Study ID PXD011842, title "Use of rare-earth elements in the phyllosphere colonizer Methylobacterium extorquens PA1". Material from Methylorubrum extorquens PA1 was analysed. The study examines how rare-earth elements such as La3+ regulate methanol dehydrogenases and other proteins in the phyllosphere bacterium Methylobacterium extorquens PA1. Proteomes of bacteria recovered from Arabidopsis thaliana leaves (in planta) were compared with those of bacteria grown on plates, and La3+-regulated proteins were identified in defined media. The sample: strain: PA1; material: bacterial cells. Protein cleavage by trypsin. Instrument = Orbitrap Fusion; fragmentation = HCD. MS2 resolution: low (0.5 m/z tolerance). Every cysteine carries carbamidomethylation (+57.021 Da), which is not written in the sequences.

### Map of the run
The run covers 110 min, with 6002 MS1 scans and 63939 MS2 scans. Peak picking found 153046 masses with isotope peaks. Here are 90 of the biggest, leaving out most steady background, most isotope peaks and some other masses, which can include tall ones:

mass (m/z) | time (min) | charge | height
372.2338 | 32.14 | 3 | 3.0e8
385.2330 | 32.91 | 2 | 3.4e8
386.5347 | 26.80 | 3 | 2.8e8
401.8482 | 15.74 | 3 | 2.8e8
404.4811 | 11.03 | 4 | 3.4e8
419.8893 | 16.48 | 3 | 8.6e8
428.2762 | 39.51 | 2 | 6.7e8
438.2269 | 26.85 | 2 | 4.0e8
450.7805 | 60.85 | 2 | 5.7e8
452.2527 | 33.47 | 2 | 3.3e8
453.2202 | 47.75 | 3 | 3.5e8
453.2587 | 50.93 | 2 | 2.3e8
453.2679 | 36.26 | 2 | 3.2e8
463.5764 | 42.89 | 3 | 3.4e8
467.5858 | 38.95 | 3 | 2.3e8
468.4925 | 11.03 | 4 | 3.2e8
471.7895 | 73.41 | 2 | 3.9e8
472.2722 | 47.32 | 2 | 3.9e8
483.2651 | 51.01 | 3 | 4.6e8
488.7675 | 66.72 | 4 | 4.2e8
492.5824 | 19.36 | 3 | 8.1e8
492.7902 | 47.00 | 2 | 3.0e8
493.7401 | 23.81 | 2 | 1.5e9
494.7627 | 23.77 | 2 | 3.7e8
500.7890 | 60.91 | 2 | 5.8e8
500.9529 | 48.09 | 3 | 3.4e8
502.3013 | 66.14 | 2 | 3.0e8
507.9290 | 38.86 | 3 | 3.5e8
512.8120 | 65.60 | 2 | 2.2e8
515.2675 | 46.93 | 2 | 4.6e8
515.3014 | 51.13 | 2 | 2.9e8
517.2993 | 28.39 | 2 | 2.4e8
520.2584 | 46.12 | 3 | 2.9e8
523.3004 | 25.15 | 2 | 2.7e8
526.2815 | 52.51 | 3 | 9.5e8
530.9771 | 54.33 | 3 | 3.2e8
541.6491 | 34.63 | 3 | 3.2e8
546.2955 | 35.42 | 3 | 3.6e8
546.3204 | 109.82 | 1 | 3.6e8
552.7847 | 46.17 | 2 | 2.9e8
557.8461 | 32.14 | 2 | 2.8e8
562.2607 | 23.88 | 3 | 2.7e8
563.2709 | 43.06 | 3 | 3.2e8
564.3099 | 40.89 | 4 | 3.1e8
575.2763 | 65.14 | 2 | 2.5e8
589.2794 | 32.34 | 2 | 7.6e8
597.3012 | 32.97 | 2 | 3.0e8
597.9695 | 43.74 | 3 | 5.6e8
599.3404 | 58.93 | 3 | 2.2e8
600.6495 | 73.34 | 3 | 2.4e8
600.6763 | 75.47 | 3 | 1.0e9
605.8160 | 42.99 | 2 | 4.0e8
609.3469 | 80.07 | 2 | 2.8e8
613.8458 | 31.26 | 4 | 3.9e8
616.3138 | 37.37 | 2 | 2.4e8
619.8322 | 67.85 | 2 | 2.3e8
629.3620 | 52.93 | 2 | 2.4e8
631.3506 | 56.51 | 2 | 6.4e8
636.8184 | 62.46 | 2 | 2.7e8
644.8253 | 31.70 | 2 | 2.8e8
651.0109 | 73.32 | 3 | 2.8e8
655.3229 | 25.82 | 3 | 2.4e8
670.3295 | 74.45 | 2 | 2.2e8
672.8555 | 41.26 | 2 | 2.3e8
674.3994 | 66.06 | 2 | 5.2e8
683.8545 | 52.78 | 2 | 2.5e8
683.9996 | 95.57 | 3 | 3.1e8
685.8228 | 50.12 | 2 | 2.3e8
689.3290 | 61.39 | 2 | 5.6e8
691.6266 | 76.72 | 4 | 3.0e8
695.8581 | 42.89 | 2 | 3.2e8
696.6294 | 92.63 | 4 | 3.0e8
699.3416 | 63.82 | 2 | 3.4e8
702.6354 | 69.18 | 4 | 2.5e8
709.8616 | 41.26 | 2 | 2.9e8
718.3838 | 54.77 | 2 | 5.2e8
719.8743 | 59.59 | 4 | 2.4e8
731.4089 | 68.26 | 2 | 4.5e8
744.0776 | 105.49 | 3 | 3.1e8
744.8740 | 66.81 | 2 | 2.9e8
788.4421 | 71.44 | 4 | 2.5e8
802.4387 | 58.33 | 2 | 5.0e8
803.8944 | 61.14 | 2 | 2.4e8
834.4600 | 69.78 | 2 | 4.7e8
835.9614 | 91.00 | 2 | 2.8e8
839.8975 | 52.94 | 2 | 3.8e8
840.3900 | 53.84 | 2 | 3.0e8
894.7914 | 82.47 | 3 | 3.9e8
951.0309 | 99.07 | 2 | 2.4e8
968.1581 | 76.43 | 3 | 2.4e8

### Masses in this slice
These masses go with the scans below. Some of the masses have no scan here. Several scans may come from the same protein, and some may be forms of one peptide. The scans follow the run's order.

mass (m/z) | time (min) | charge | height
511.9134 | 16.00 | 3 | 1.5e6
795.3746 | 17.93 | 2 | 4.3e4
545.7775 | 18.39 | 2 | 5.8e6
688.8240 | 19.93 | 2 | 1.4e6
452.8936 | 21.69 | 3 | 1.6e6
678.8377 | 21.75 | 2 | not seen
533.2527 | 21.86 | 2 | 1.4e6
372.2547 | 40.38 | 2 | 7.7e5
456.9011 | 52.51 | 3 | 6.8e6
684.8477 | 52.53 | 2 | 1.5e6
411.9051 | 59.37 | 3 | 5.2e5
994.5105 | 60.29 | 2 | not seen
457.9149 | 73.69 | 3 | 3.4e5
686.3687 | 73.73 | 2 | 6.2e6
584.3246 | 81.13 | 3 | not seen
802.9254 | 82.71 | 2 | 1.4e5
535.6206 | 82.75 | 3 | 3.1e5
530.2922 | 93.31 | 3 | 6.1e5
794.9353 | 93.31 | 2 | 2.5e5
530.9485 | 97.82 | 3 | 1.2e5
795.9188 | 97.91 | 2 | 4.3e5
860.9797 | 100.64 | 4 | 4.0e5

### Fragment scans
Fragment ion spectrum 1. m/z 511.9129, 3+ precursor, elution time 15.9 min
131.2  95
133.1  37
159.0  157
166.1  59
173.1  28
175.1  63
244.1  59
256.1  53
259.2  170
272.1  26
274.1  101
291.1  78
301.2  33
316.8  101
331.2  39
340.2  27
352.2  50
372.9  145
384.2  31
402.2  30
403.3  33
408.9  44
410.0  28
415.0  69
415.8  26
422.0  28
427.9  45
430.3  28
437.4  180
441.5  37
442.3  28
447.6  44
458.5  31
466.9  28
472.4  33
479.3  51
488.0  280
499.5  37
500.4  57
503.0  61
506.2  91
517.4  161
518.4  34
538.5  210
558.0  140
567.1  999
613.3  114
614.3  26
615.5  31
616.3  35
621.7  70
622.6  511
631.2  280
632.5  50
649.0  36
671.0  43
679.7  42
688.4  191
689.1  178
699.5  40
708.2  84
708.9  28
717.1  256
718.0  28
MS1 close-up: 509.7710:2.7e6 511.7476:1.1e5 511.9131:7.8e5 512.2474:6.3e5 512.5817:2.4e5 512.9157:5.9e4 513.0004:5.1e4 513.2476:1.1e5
Fragment annotation: a(2) 131.2, b(2) 159.0, y(1) 175.1, y(4)^2+ 259.2, b(3) 274.1, y(5)^2+ 316.8, b(4) 402.2, y(8)^2+ 437.4, y(9)^2+ 488.0, precursor-H2O^3+ 506.2, y(4) 517.4, y(4) isotope 518.4, y(10)^2+ 538.5, y(11)-H2O^2+ 558.0, y(11)^2+ 567.1, y(12)^2+ 631.2, y(13)^2+ 688.4, y(14)^2+ 717.1
Leading candidate: TGDQGTTGLAN[+0.9840]GERR - 0.99
Protein: Corrinoid adenosyltransferase (meaD, Q6TRS3, Methylorubrum extorquens)

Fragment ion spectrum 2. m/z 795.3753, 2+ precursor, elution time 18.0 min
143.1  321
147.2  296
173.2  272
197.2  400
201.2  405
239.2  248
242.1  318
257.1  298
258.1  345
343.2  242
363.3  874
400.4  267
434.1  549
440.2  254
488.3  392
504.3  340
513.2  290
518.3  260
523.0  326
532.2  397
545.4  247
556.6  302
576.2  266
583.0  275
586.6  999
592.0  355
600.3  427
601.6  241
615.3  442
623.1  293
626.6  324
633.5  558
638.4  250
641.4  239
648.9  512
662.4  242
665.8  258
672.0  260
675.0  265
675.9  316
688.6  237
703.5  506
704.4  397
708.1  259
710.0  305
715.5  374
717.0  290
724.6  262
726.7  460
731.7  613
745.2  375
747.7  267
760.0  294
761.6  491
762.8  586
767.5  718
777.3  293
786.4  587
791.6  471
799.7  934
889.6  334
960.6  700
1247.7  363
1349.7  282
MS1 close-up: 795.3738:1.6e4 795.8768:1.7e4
Fragment annotation: b(2) 143.1, y(1) 147.2, b(4) 343.2, y(3) 363.3, b(5) 400.4, y(5)-NH3 545.4, y(6) 633.5, y(13)^2+ 675.0, y(14)^2+ 724.6, y(15)^2+ 760.0, y(7) 761.6, precursor-H2O^2+ 786.4, y(8) 889.6, y(9) 960.6, y(12) 1247.7
Leading candidate: AAVTGDDAQQAQASEK - 0.99
Protein: PhnA-like protein (TK0001_1718, A0A2N9AME1, Methylorubrum extorquens)

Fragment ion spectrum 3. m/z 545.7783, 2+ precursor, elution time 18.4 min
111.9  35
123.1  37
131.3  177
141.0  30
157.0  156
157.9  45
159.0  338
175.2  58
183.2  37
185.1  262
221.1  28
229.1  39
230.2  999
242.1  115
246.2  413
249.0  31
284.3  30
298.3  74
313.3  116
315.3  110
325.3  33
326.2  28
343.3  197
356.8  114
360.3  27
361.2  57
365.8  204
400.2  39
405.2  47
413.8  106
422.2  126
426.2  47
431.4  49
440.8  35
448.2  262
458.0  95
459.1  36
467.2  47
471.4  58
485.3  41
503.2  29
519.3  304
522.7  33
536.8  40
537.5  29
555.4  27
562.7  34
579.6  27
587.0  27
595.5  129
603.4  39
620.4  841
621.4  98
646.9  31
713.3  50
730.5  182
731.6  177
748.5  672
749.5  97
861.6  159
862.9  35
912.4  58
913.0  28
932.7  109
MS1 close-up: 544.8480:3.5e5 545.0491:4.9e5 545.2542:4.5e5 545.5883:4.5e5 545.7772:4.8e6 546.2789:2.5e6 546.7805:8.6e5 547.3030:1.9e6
Fragment annotation: a(2) 131.3, b(2)-H2O 141.0, b(2) 159.0, y(1) 175.2, y(2)-NH3 229.1, b(3) 230.2, y(2) 246.2, a(4) 315.3, b(4)-H2O 325.3, b(4) 343.3, y(3) 361.2, y(4) 448.2, y(9)-H2O^2+ 458.0, b(5) 471.4, y(5) 519.3, b(6)-NH3 555.4, y(6)-NH3 603.4, y(6) 620.4, y(6) isotope 621.4, b(8)-NH3 713.3, b(8) 730.5, y(7) 748.5, y(7) isotope 749.5, y(8) 861.6, y(9) 932.7
Leading candidate: SAALQTASDAR - 0.99
Protein: Squalene synthase HpnC (BK022_16575, A0A1S1P7A6, Methylorubrum extorquens)

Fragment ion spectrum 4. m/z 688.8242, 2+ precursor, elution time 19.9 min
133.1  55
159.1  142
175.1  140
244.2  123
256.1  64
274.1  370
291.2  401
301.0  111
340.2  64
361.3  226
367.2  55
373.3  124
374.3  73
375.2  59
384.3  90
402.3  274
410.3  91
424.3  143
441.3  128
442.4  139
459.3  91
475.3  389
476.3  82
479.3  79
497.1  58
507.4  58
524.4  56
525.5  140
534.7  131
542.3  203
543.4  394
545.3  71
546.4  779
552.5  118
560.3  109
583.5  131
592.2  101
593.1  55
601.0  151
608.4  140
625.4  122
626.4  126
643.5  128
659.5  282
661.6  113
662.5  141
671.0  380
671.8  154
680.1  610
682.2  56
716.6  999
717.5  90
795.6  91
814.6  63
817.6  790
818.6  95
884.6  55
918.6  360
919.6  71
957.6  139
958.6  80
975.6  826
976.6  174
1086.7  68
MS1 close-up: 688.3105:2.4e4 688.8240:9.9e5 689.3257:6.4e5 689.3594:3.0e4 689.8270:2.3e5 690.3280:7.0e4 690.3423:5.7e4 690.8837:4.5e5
Compared with scan 1, this peptide measures about 157.08 Da lighter. Shared peaks include that scan's b(2), b(3), b(4) and y(1). Moved by the same mass, divided by the ion's charge: scan 1's y(12)^2+ to 552.5 (y(11)^2+ here).
Fragment annotation: b(2) 159.1, y(1) 175.1, b(3)-H2O 256.1, b(3) 274.1, y(3) 361.3, b(4)-H2O 384.3, b(4) 402.3, b(5)-H2O 441.3, b(5)-NH3 442.4, b(5) 459.3, y(4) 475.3, y(4) isotope 476.3, b(6)-H2O 542.3, b(6)-NH3 or y(11)-H2O^2+ 543.4, y(5) 546.4, y(11)^2+ 552.5, b(6) 560.3, b(7)-H2O 643.5, y(6) 659.5, b(7) 661.6, precursor-H2O^2+ 680.1, y(7) 716.6, y(7) isotope 717.5, b(9)-NH3 814.6, y(8) 817.6, y(8) isotope 818.6, b(10)-H2O 884.6, y(9) 918.6, y(9) isotope 919.6, y(10)-H2O 957.6, y(10)-H2O isotope 958.6, y(10) 975.6, y(10) isotope 976.6, y(11)-NH3 1086.7
Leading candidate: TGDQGTTGLANGER - 0.99
Protein: Corrinoid adenosyltransferase (meaD, Q6TRS3, Methylorubrum extorquens)

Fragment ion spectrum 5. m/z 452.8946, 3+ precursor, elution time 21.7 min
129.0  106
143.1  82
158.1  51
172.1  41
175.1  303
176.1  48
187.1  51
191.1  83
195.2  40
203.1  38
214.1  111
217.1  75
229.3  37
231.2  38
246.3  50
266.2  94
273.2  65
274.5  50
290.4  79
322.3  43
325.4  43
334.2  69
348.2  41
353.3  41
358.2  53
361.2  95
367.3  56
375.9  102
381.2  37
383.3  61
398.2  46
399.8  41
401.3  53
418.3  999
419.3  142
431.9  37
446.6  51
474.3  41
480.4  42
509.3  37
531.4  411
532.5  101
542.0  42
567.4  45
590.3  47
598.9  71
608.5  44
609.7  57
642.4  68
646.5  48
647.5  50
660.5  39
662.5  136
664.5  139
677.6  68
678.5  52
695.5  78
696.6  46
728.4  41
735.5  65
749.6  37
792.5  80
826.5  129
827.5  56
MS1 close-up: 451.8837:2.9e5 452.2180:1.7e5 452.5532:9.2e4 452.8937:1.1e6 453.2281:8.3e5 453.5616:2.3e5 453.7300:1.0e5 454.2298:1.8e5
Fragment annotation: y(1) 175.1, b(2) 266.2, y(3) 361.2, y(4) 418.3, y(4) isotope 419.3, b(5) 509.3, y(5) 531.4, y(5) isotope 532.5, b(6) 608.5, y(6) 662.5, b(7) 695.5, b(7) isotope 696.6, b(8) 826.5, b(8) isotope 827.5
Leading candidate: KHGADVSMLGADR - 0.99
Protein: Squalene synthase HpnC (BK022_16575, A0A1S1P7A6, Methylorubrum extorquens)

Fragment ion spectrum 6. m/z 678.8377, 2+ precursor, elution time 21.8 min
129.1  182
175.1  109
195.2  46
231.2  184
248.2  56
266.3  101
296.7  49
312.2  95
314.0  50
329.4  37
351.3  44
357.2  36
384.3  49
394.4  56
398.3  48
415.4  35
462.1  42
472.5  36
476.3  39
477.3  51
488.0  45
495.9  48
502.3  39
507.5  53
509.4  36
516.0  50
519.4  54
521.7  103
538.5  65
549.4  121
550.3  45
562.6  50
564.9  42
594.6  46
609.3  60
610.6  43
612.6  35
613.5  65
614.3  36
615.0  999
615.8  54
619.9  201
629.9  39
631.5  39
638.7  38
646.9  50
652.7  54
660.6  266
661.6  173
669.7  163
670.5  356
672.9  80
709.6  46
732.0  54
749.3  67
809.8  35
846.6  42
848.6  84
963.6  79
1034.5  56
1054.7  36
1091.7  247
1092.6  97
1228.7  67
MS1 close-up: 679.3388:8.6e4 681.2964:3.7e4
The same neutral mass as scan 5, at another charge and at about the same time. Recurring here: that scan's b(2), b(5) and y(1).
Fragment annotation: y(1) 175.1, b(2)-H2O 248.2, b(2) 266.3, b(4) 394.4, b(5) 509.4, y(12)^2+ 615.0, precursor-H2O^2+ 669.7, y(8) 848.6, y(9) 963.6, y(10) 1034.5, y(11) 1091.7, y(11) isotope 1092.6, y(12) 1228.7
Leading candidate: KHGADVSMLGADR - 0.99
Protein: Squalene synthase HpnC (BK022_16575, A0A1S1P7A6, Methylorubrum extorquens)

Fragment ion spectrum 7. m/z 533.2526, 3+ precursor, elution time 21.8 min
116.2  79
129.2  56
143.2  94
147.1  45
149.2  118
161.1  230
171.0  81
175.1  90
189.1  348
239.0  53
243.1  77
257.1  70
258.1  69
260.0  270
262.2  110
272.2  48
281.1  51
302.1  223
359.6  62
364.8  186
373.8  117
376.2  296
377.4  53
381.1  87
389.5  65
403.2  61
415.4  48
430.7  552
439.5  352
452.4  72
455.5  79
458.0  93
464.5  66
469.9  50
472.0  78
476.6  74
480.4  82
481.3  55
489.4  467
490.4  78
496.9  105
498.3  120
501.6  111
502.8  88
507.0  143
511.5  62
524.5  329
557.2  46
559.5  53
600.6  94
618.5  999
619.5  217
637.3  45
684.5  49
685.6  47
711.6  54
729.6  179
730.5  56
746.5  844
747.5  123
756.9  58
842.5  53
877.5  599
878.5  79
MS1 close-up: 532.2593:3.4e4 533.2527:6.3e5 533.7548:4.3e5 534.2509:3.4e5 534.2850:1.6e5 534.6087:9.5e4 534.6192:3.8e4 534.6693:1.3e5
Fragment annotation: nothing assigned
Leading candidate: unknown

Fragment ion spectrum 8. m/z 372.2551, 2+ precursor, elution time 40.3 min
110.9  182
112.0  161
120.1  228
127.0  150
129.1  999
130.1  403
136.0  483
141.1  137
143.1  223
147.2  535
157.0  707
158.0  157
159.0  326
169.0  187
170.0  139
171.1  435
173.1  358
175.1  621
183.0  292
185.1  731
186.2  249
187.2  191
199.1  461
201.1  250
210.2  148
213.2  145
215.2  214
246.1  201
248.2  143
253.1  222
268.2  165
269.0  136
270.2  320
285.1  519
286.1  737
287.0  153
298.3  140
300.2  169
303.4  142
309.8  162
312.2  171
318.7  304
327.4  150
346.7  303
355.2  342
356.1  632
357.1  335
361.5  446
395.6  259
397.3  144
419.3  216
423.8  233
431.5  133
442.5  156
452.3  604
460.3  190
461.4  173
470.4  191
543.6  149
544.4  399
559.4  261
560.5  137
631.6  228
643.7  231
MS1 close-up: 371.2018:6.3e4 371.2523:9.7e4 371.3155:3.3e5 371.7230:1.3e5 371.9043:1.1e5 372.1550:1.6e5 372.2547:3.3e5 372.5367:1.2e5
Fragment annotation: y(1)-H2O 129.1, y(1) 147.2, a(2) 157.0, b(2) 185.1, y(2) 248.2, y(3) 361.5, y(4) 460.3, y(5) 559.4
Leading candidate: LAVVLTK - 0.80
Protein: Squalene synthase HpnC (BK022_16575, A0A1S1P7A6, Methylorubrum extorquens), if the peptide is right

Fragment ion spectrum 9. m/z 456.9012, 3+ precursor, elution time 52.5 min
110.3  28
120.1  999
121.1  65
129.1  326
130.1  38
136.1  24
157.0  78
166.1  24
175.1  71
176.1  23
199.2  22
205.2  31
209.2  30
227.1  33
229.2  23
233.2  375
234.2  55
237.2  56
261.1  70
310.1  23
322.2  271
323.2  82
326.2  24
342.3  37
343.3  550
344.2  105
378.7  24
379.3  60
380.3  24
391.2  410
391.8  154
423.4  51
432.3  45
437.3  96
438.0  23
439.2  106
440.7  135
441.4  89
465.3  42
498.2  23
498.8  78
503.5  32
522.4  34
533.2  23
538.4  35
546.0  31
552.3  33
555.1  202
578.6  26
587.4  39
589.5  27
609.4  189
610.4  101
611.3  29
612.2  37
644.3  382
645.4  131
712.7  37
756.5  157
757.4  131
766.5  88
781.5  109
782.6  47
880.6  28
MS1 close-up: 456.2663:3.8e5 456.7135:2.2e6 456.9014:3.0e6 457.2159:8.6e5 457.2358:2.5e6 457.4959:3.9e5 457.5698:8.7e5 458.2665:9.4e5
Fragment annotation: immonium F 120.1, y(1) 175.1, a(2) 233.2, b(2) 261.1, y(3) 343.3, y(7)^2+ 391.2, y(8)^2+ 440.7, y(10)^2+ 555.1, y(5) 587.4, y(6) 644.3, y(6) isotope 645.4, y(7) 781.5, y(8) 880.6
Leading candidate: FLLDVHGEDPAR - 0.99
Protein: Squalene synthase HpnC (BK022_16575, A0A1S1P7A6, Methylorubrum extorquens)

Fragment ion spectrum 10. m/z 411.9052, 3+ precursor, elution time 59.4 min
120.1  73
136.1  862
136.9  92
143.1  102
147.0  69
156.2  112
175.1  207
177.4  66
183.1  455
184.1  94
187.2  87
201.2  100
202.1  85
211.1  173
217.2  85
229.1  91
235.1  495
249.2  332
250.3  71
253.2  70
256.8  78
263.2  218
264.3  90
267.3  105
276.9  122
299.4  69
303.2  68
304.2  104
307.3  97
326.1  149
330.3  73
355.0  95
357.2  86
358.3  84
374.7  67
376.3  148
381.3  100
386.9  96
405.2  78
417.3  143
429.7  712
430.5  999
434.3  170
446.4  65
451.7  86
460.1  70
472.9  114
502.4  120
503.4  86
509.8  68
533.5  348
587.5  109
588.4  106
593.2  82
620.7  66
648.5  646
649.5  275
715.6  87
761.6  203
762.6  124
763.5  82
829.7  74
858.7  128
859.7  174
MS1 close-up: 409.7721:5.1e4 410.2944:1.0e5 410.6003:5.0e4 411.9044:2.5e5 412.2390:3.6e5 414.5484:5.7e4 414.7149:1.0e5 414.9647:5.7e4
Fragment annotation: immonium Y 136.1, b(2) 263.2, y(4)^2+ 267.3, y(2) 303.2, b(3) 376.3, y(6)^2+ 381.3, y(3)-NH3 417.3, y(7)^2+ 429.7, y(3) 434.3, y(4) 533.5, y(5) 648.5, y(5) isotope 649.5, y(6) 761.6, y(6) isotope 762.6, y(7) 858.7
Leading candidate: VYIPLDVMRK - 0.99
Protein: Squalene synthase HpnC (BK022_16575, A0A1S1P7A6, Methylorubrum extorquens)

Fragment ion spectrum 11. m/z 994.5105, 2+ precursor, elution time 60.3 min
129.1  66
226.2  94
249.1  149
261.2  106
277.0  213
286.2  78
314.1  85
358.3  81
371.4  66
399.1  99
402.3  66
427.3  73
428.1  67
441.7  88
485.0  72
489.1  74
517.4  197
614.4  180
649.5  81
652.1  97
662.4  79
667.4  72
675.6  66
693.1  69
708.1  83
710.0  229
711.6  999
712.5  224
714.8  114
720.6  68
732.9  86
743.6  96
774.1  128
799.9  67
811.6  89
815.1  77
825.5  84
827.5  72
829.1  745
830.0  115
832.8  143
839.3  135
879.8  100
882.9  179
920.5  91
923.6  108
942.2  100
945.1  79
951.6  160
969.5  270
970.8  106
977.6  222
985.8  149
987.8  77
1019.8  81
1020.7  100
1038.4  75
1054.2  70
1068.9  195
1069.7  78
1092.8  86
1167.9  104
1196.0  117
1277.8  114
Fragment annotation: y(4)-H2O 402.3, y(5) 517.4, y(6) 614.4, b(6)-H2O 675.6, y(7) 711.6, y(7) isotope 712.5, y(8) 825.5, b(8) 920.5, y(10)-H2O 951.6, y(10) 969.5, precursor-H2O^2+ 985.8, b(9) 1019.8, y(11) 1068.9, y(11) isotope 1069.7, y(12) 1167.9, b(12) 1277.8
Leading candidate: YLLSN[+0.9840]TQVVGSNPPPGSTR - 0.85; else YLLSNTQ[+0.9840]VVGSNPPPGSTR - 0.05
The site of the modification is ambiguous.
Protein: Hint domain-containing protein (KEC54_23580, A0AAX3WEF3, Methylorubrum extorquens)

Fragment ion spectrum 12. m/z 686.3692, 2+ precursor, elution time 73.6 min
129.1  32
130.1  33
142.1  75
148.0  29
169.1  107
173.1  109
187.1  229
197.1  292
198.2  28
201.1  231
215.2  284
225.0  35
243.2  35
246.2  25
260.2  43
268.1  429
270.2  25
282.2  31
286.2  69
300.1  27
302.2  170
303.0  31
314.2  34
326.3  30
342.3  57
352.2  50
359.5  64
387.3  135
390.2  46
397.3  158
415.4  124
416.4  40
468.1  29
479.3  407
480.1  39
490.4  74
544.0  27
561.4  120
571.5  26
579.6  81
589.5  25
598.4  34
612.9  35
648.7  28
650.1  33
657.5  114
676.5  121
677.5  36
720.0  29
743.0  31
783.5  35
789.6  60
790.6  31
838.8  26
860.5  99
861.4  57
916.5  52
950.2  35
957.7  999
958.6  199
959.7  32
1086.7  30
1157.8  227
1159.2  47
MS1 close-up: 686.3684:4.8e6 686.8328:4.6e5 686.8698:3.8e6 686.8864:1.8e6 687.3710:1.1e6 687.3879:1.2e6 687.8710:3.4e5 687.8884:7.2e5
Fragment annotation: b(2)-H2O 197.1, b(2) 215.2, y(2) 246.2, b(3) 286.2, y(3)-NH3 342.3, a(4) 387.3, b(4)-H2O 397.3, b(4) 415.4, b(4) isotope 416.4, y(9)^2+ 479.3, y(4) 490.4, y(10)^2+ 544.0, y(5) 561.4, y(11)^2+ 579.6, y(6) 676.5, a(8) 783.5, y(7) 789.6, y(7) isotope 790.6, y(8) 860.5, y(8) isotope 861.4, y(9) 957.7, y(9) isotope 958.6, y(10) 1086.7, y(11) 1157.8
Leading candidate: LTAEPALDAMLAR - 0.99
Protein: Corrinoid adenosyltransferase (meaD, Q6TRS3, Methylorubrum extorquens)

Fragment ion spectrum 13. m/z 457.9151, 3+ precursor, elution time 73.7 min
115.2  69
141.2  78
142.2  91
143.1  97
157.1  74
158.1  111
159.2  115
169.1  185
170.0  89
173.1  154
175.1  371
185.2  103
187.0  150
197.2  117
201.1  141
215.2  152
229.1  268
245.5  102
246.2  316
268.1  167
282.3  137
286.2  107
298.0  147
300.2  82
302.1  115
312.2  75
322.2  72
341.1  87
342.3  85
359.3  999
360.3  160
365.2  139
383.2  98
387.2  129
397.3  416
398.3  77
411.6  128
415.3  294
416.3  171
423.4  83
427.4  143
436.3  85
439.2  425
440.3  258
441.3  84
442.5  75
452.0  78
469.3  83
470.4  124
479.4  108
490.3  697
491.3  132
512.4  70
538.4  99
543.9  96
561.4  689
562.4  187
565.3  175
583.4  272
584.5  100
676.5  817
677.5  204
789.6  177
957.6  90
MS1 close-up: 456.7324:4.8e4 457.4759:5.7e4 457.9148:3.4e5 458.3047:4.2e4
The same neutral mass as scan 12, at another charge and at about the same time. Shared peaks include that scan's b(4), y(2), y(4), y(5), y(6), y(9), y(9)^2+ and y(10)^2+.
Fragment annotation: y(1)-H2O 157.1, y(1) 175.1, b(2)-H2O 197.2, b(2) 215.2, y(2) 246.2, b(3) 286.2, y(3) 359.3, y(3) isotope 360.3, b(4)-H2O or b(8)-H2O^2+ 397.3, b(4) 415.3, precursor-H2O^3+ 452.0, y(9)^2+ 479.4, y(4) 490.3, y(4) isotope 491.3, b(5) 512.4, y(10)^2+ 543.9, y(5) 561.4, y(5) isotope 562.4, b(6)-H2O 565.3, b(6) 583.4, b(6) isotope 584.5, y(6) 676.5, y(6) isotope 677.5, y(9) 957.6
Leading candidate: LTAEPALDAMLAR - 0.99
Protein: Corrinoid adenosyltransferase (meaD, Q6TRS3, Methylorubrum extorquens)

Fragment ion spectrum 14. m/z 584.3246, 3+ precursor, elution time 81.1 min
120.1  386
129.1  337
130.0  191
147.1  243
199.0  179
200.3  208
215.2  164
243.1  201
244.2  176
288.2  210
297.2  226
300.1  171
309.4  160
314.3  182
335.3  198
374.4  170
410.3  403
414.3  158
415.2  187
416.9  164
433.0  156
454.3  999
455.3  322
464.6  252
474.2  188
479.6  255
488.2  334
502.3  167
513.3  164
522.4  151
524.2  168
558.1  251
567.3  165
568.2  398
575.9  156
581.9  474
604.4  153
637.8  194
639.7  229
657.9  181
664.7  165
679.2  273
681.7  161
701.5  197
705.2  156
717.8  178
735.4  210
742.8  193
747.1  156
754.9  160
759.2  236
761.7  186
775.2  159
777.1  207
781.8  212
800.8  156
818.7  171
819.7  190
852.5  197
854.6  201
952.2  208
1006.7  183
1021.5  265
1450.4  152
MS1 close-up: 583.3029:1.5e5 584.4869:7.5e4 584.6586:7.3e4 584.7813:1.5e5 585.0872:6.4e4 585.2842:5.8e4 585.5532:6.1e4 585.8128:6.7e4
Fragment annotation: y(1)-H2O 129.1, y(1) 147.1, a(2) 215.2, b(2) 243.1, y(4) 454.3, y(4) isotope 455.3, y(5) 567.3, b(5)-H2O 568.2, y(12)^2+ 639.7, b(6) 701.5, y(7)-NH3 735.4, y(14)^2+ 754.9, y(15)^2+ 819.7
Leading candidate: LETEIDALNANIPPLK - 0.99
Protein: Corrinoid adenosyltransferase (meaD, Q6TRS3, Methylorubrum extorquens)

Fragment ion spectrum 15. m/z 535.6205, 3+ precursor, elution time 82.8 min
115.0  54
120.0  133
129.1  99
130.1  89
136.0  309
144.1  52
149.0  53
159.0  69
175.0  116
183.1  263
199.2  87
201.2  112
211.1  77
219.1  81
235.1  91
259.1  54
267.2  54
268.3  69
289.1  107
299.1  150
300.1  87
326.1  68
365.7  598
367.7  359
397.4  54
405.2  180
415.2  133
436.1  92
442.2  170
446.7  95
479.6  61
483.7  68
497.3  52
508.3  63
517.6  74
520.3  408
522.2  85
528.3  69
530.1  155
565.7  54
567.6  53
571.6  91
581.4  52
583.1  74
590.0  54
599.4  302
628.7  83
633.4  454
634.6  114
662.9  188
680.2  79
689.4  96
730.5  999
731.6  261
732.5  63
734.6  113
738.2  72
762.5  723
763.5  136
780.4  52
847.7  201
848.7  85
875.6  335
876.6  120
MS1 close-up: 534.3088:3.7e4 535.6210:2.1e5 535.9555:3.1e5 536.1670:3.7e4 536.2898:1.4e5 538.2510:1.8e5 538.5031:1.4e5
Fragment annotation: immonium Y 136.0, y(1) 175.0, a(2) 201.2, b(2)-H2O 211.1, y(6)^2+ 365.7, y(3) 405.2, y(4) 520.3, precursor-H2O^3+ 530.1, b(5)-H2O 581.4, b(5) 599.4, y(5) 633.4, y(5) isotope 634.6, y(6) 730.5, y(6) isotope 731.6, b(6) 762.5, b(6) isotope 763.5, b(7) 875.6, b(7) isotope 876.6
Leading candidate: DLDRVYIPLDVMR - 0.99
Protein: Squalene synthase HpnC (BK022_16575, A0A1S1P7A6, Methylorubrum extorquens)

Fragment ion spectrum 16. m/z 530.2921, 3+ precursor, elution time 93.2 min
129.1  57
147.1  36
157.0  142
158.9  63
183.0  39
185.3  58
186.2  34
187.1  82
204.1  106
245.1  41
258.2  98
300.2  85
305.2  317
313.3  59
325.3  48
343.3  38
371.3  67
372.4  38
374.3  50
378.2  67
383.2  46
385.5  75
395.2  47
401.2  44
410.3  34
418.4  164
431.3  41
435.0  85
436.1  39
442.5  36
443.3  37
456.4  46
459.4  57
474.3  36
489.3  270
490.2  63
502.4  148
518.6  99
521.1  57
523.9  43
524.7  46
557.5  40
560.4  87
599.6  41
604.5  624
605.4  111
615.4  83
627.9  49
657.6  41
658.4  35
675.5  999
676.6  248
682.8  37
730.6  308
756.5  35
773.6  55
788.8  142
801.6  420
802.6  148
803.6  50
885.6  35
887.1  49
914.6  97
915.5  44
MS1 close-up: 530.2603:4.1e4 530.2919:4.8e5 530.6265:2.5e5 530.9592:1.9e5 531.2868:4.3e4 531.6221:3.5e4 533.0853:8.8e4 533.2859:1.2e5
Fragment annotation: y(1) 147.1, y(2)-NH3 187.1, y(2) 204.1, y(3) 305.2, a(3) 343.3, b(3) 371.3, y(4) 418.4, y(5) 489.3, y(5) isotope 490.2, b(4) 502.4, y(6) 604.5, y(6) isotope 605.4, b(5) 615.4, y(7) 675.5, y(7) isotope 676.6, b(6) 730.6, y(8) 788.8, b(7) 801.6, b(7) isotope 802.6, b(8) 914.6, b(8) isotope 915.5
Leading candidate: KIEMLDALADALTGK - 0.99
Protein: Squalene synthase HpnC (BK022_16575, A0A1S1P7A6, Methylorubrum extorquens)

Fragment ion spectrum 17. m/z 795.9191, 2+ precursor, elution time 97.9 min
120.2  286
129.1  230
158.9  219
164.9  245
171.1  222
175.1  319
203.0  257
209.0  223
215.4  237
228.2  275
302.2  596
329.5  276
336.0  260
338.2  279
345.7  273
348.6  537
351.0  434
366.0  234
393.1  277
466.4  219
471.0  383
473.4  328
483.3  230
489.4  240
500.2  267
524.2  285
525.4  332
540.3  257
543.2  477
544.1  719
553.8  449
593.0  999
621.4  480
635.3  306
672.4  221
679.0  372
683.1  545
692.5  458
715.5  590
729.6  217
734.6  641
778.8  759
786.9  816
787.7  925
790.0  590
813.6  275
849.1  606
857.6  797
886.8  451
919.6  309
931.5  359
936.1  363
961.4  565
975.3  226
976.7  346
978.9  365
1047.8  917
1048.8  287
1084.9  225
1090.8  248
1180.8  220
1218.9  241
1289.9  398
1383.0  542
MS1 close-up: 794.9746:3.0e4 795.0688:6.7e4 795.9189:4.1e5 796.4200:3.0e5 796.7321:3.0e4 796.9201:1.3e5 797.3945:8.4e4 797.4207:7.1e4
Fragment annotation: immonium F 120.2, y(1) 175.1, b(2) 209.0, y(10)^2+ 593.0, y(5) 621.4, y(6) 734.6, precursor-H2O^2+ 786.9, b(8) 857.6, y(8) 976.7, y(9) 1047.8, y(9) isotope 1048.8, b(11)-H2O 1180.8, y(12) 1383.0
Leading candidate: [-17.0265]-QPPTHALELLDAFR - 0.99
Protein: Squalene synthase HpnC (BK022_16575, A0A1S1P7A6, Methylorubrum extorquens)

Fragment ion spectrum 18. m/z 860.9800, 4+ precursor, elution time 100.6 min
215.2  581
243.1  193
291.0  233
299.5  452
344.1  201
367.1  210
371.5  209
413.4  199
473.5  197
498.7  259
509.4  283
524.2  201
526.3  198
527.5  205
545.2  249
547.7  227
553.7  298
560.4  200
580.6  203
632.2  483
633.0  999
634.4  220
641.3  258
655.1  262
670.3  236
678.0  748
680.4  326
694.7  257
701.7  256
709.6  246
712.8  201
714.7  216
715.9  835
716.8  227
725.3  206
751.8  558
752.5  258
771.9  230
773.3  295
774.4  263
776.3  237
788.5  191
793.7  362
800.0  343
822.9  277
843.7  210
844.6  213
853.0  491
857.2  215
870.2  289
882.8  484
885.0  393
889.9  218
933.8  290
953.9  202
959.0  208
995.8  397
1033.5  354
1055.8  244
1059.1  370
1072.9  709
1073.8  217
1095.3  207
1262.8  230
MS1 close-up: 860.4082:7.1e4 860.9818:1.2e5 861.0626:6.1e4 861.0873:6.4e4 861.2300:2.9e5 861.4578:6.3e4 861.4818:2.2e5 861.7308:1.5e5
Fragment annotation: a(2) 215.2, b(2) 243.1, b(4) 473.5, y(14)^2+ 632.2, y(6) 680.4, b(6) 701.7, y(7) 751.8, y(26)^3+ 853.0, y(31)^3+ or b(19)^2+ 1033.5, y(22)^2+ 1072.9, y(14) 1262.8
Leading candidate: LETEIDALNANIPPLKSFVLPGGSAAAAALHLAR - 0.90
Protein: Corrinoid adenosyltransferase (meaD, Q6TRS3, Methylorubrum extorquens)

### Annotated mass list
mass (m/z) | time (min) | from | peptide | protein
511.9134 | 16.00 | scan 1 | TGDQGTTGLAN[+0.9840]GERR | meaD
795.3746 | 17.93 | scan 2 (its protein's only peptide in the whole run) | AAVTGDDAQQAQASEK | PhnA-like protein (A0A2N9AME1) (rests on one peptide)
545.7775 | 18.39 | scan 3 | SAALQTASDAR | Squalene synthase HpnC (A0A1S1P7A6)
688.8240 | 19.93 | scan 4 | TGDQGTTGLANGER | meaD
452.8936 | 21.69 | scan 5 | KHGADVSMLGADR | Squalene synthase HpnC (A0A1S1P7A6)
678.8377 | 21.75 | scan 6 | KHGADVSMLGADR | Squalene synthase HpnC (A0A1S1P7A6)
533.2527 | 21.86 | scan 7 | unassigned | -
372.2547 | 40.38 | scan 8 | LAVVLTK (uncertain) | Squalene synthase HpnC (A0A1S1P7A6), if the peptide is right
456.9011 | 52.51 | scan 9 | FLLDVHGEDPAR | Squalene synthase HpnC (A0A1S1P7A6)
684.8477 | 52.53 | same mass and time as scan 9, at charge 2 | FLLDVHGEDPAR | Squalene synthase HpnC (A0A1S1P7A6)
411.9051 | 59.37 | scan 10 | VYIPLDVMRK | Squalene synthase HpnC (A0A1S1P7A6)
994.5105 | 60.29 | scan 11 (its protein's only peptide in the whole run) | YLLSN[+0.9840]TQVVGSNPPPGSTR (site uncertain) | Hint domain-containing protein (A0AAX3WEF3) (rests on one peptide)
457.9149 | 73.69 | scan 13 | LTAEPALDAMLAR | meaD
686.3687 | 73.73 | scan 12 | LTAEPALDAMLAR | meaD
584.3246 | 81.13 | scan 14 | LETEIDALNANIPPLK | meaD
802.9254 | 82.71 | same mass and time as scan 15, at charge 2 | DLDRVYIPLDVMR | Squalene synthase HpnC (A0A1S1P7A6)
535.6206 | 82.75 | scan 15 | DLDRVYIPLDVMR | Squalene synthase HpnC (A0A1S1P7A6)
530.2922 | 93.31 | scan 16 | KIEMLDALADALTGK | Squalene synthase HpnC (A0A1S1P7A6)
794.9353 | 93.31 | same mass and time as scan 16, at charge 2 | KIEMLDALADALTGK | Squalene synthase HpnC (A0A1S1P7A6)
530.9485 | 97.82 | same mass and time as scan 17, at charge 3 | [-17.0265]-QPPTHALELLDAFR | Squalene synthase HpnC (A0A1S1P7A6)
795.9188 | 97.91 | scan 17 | [-17.0265]-QPPTHALELLDAFR | Squalene synthase HpnC (A0A1S1P7A6)
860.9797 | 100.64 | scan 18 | LETEIDALNANIPPLKSFVLPGGSAAAAALHLAR | meaD

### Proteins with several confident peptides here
- Scans 1, 4, 12, 13, 14 and 18: 5 peptides of Corrinoid adenosyltransferase (meaD, Q6TRS3, Methylorubrum extorquens). These scans cover residues 11-25, 50-62 and 98-131 of its 190 residues.
- Scans 3, 5, 6, 9, 10, 15, 16 and 17: 7 peptides of Squalene synthase HpnC (BK022_16575, A0A1S1P7A6, Methylorubrum extorquens). These scans cover residues 2-12, 61-75, 94-107, 135-146 and 173-198 of its 299 residues. Scan 8 may belong here too.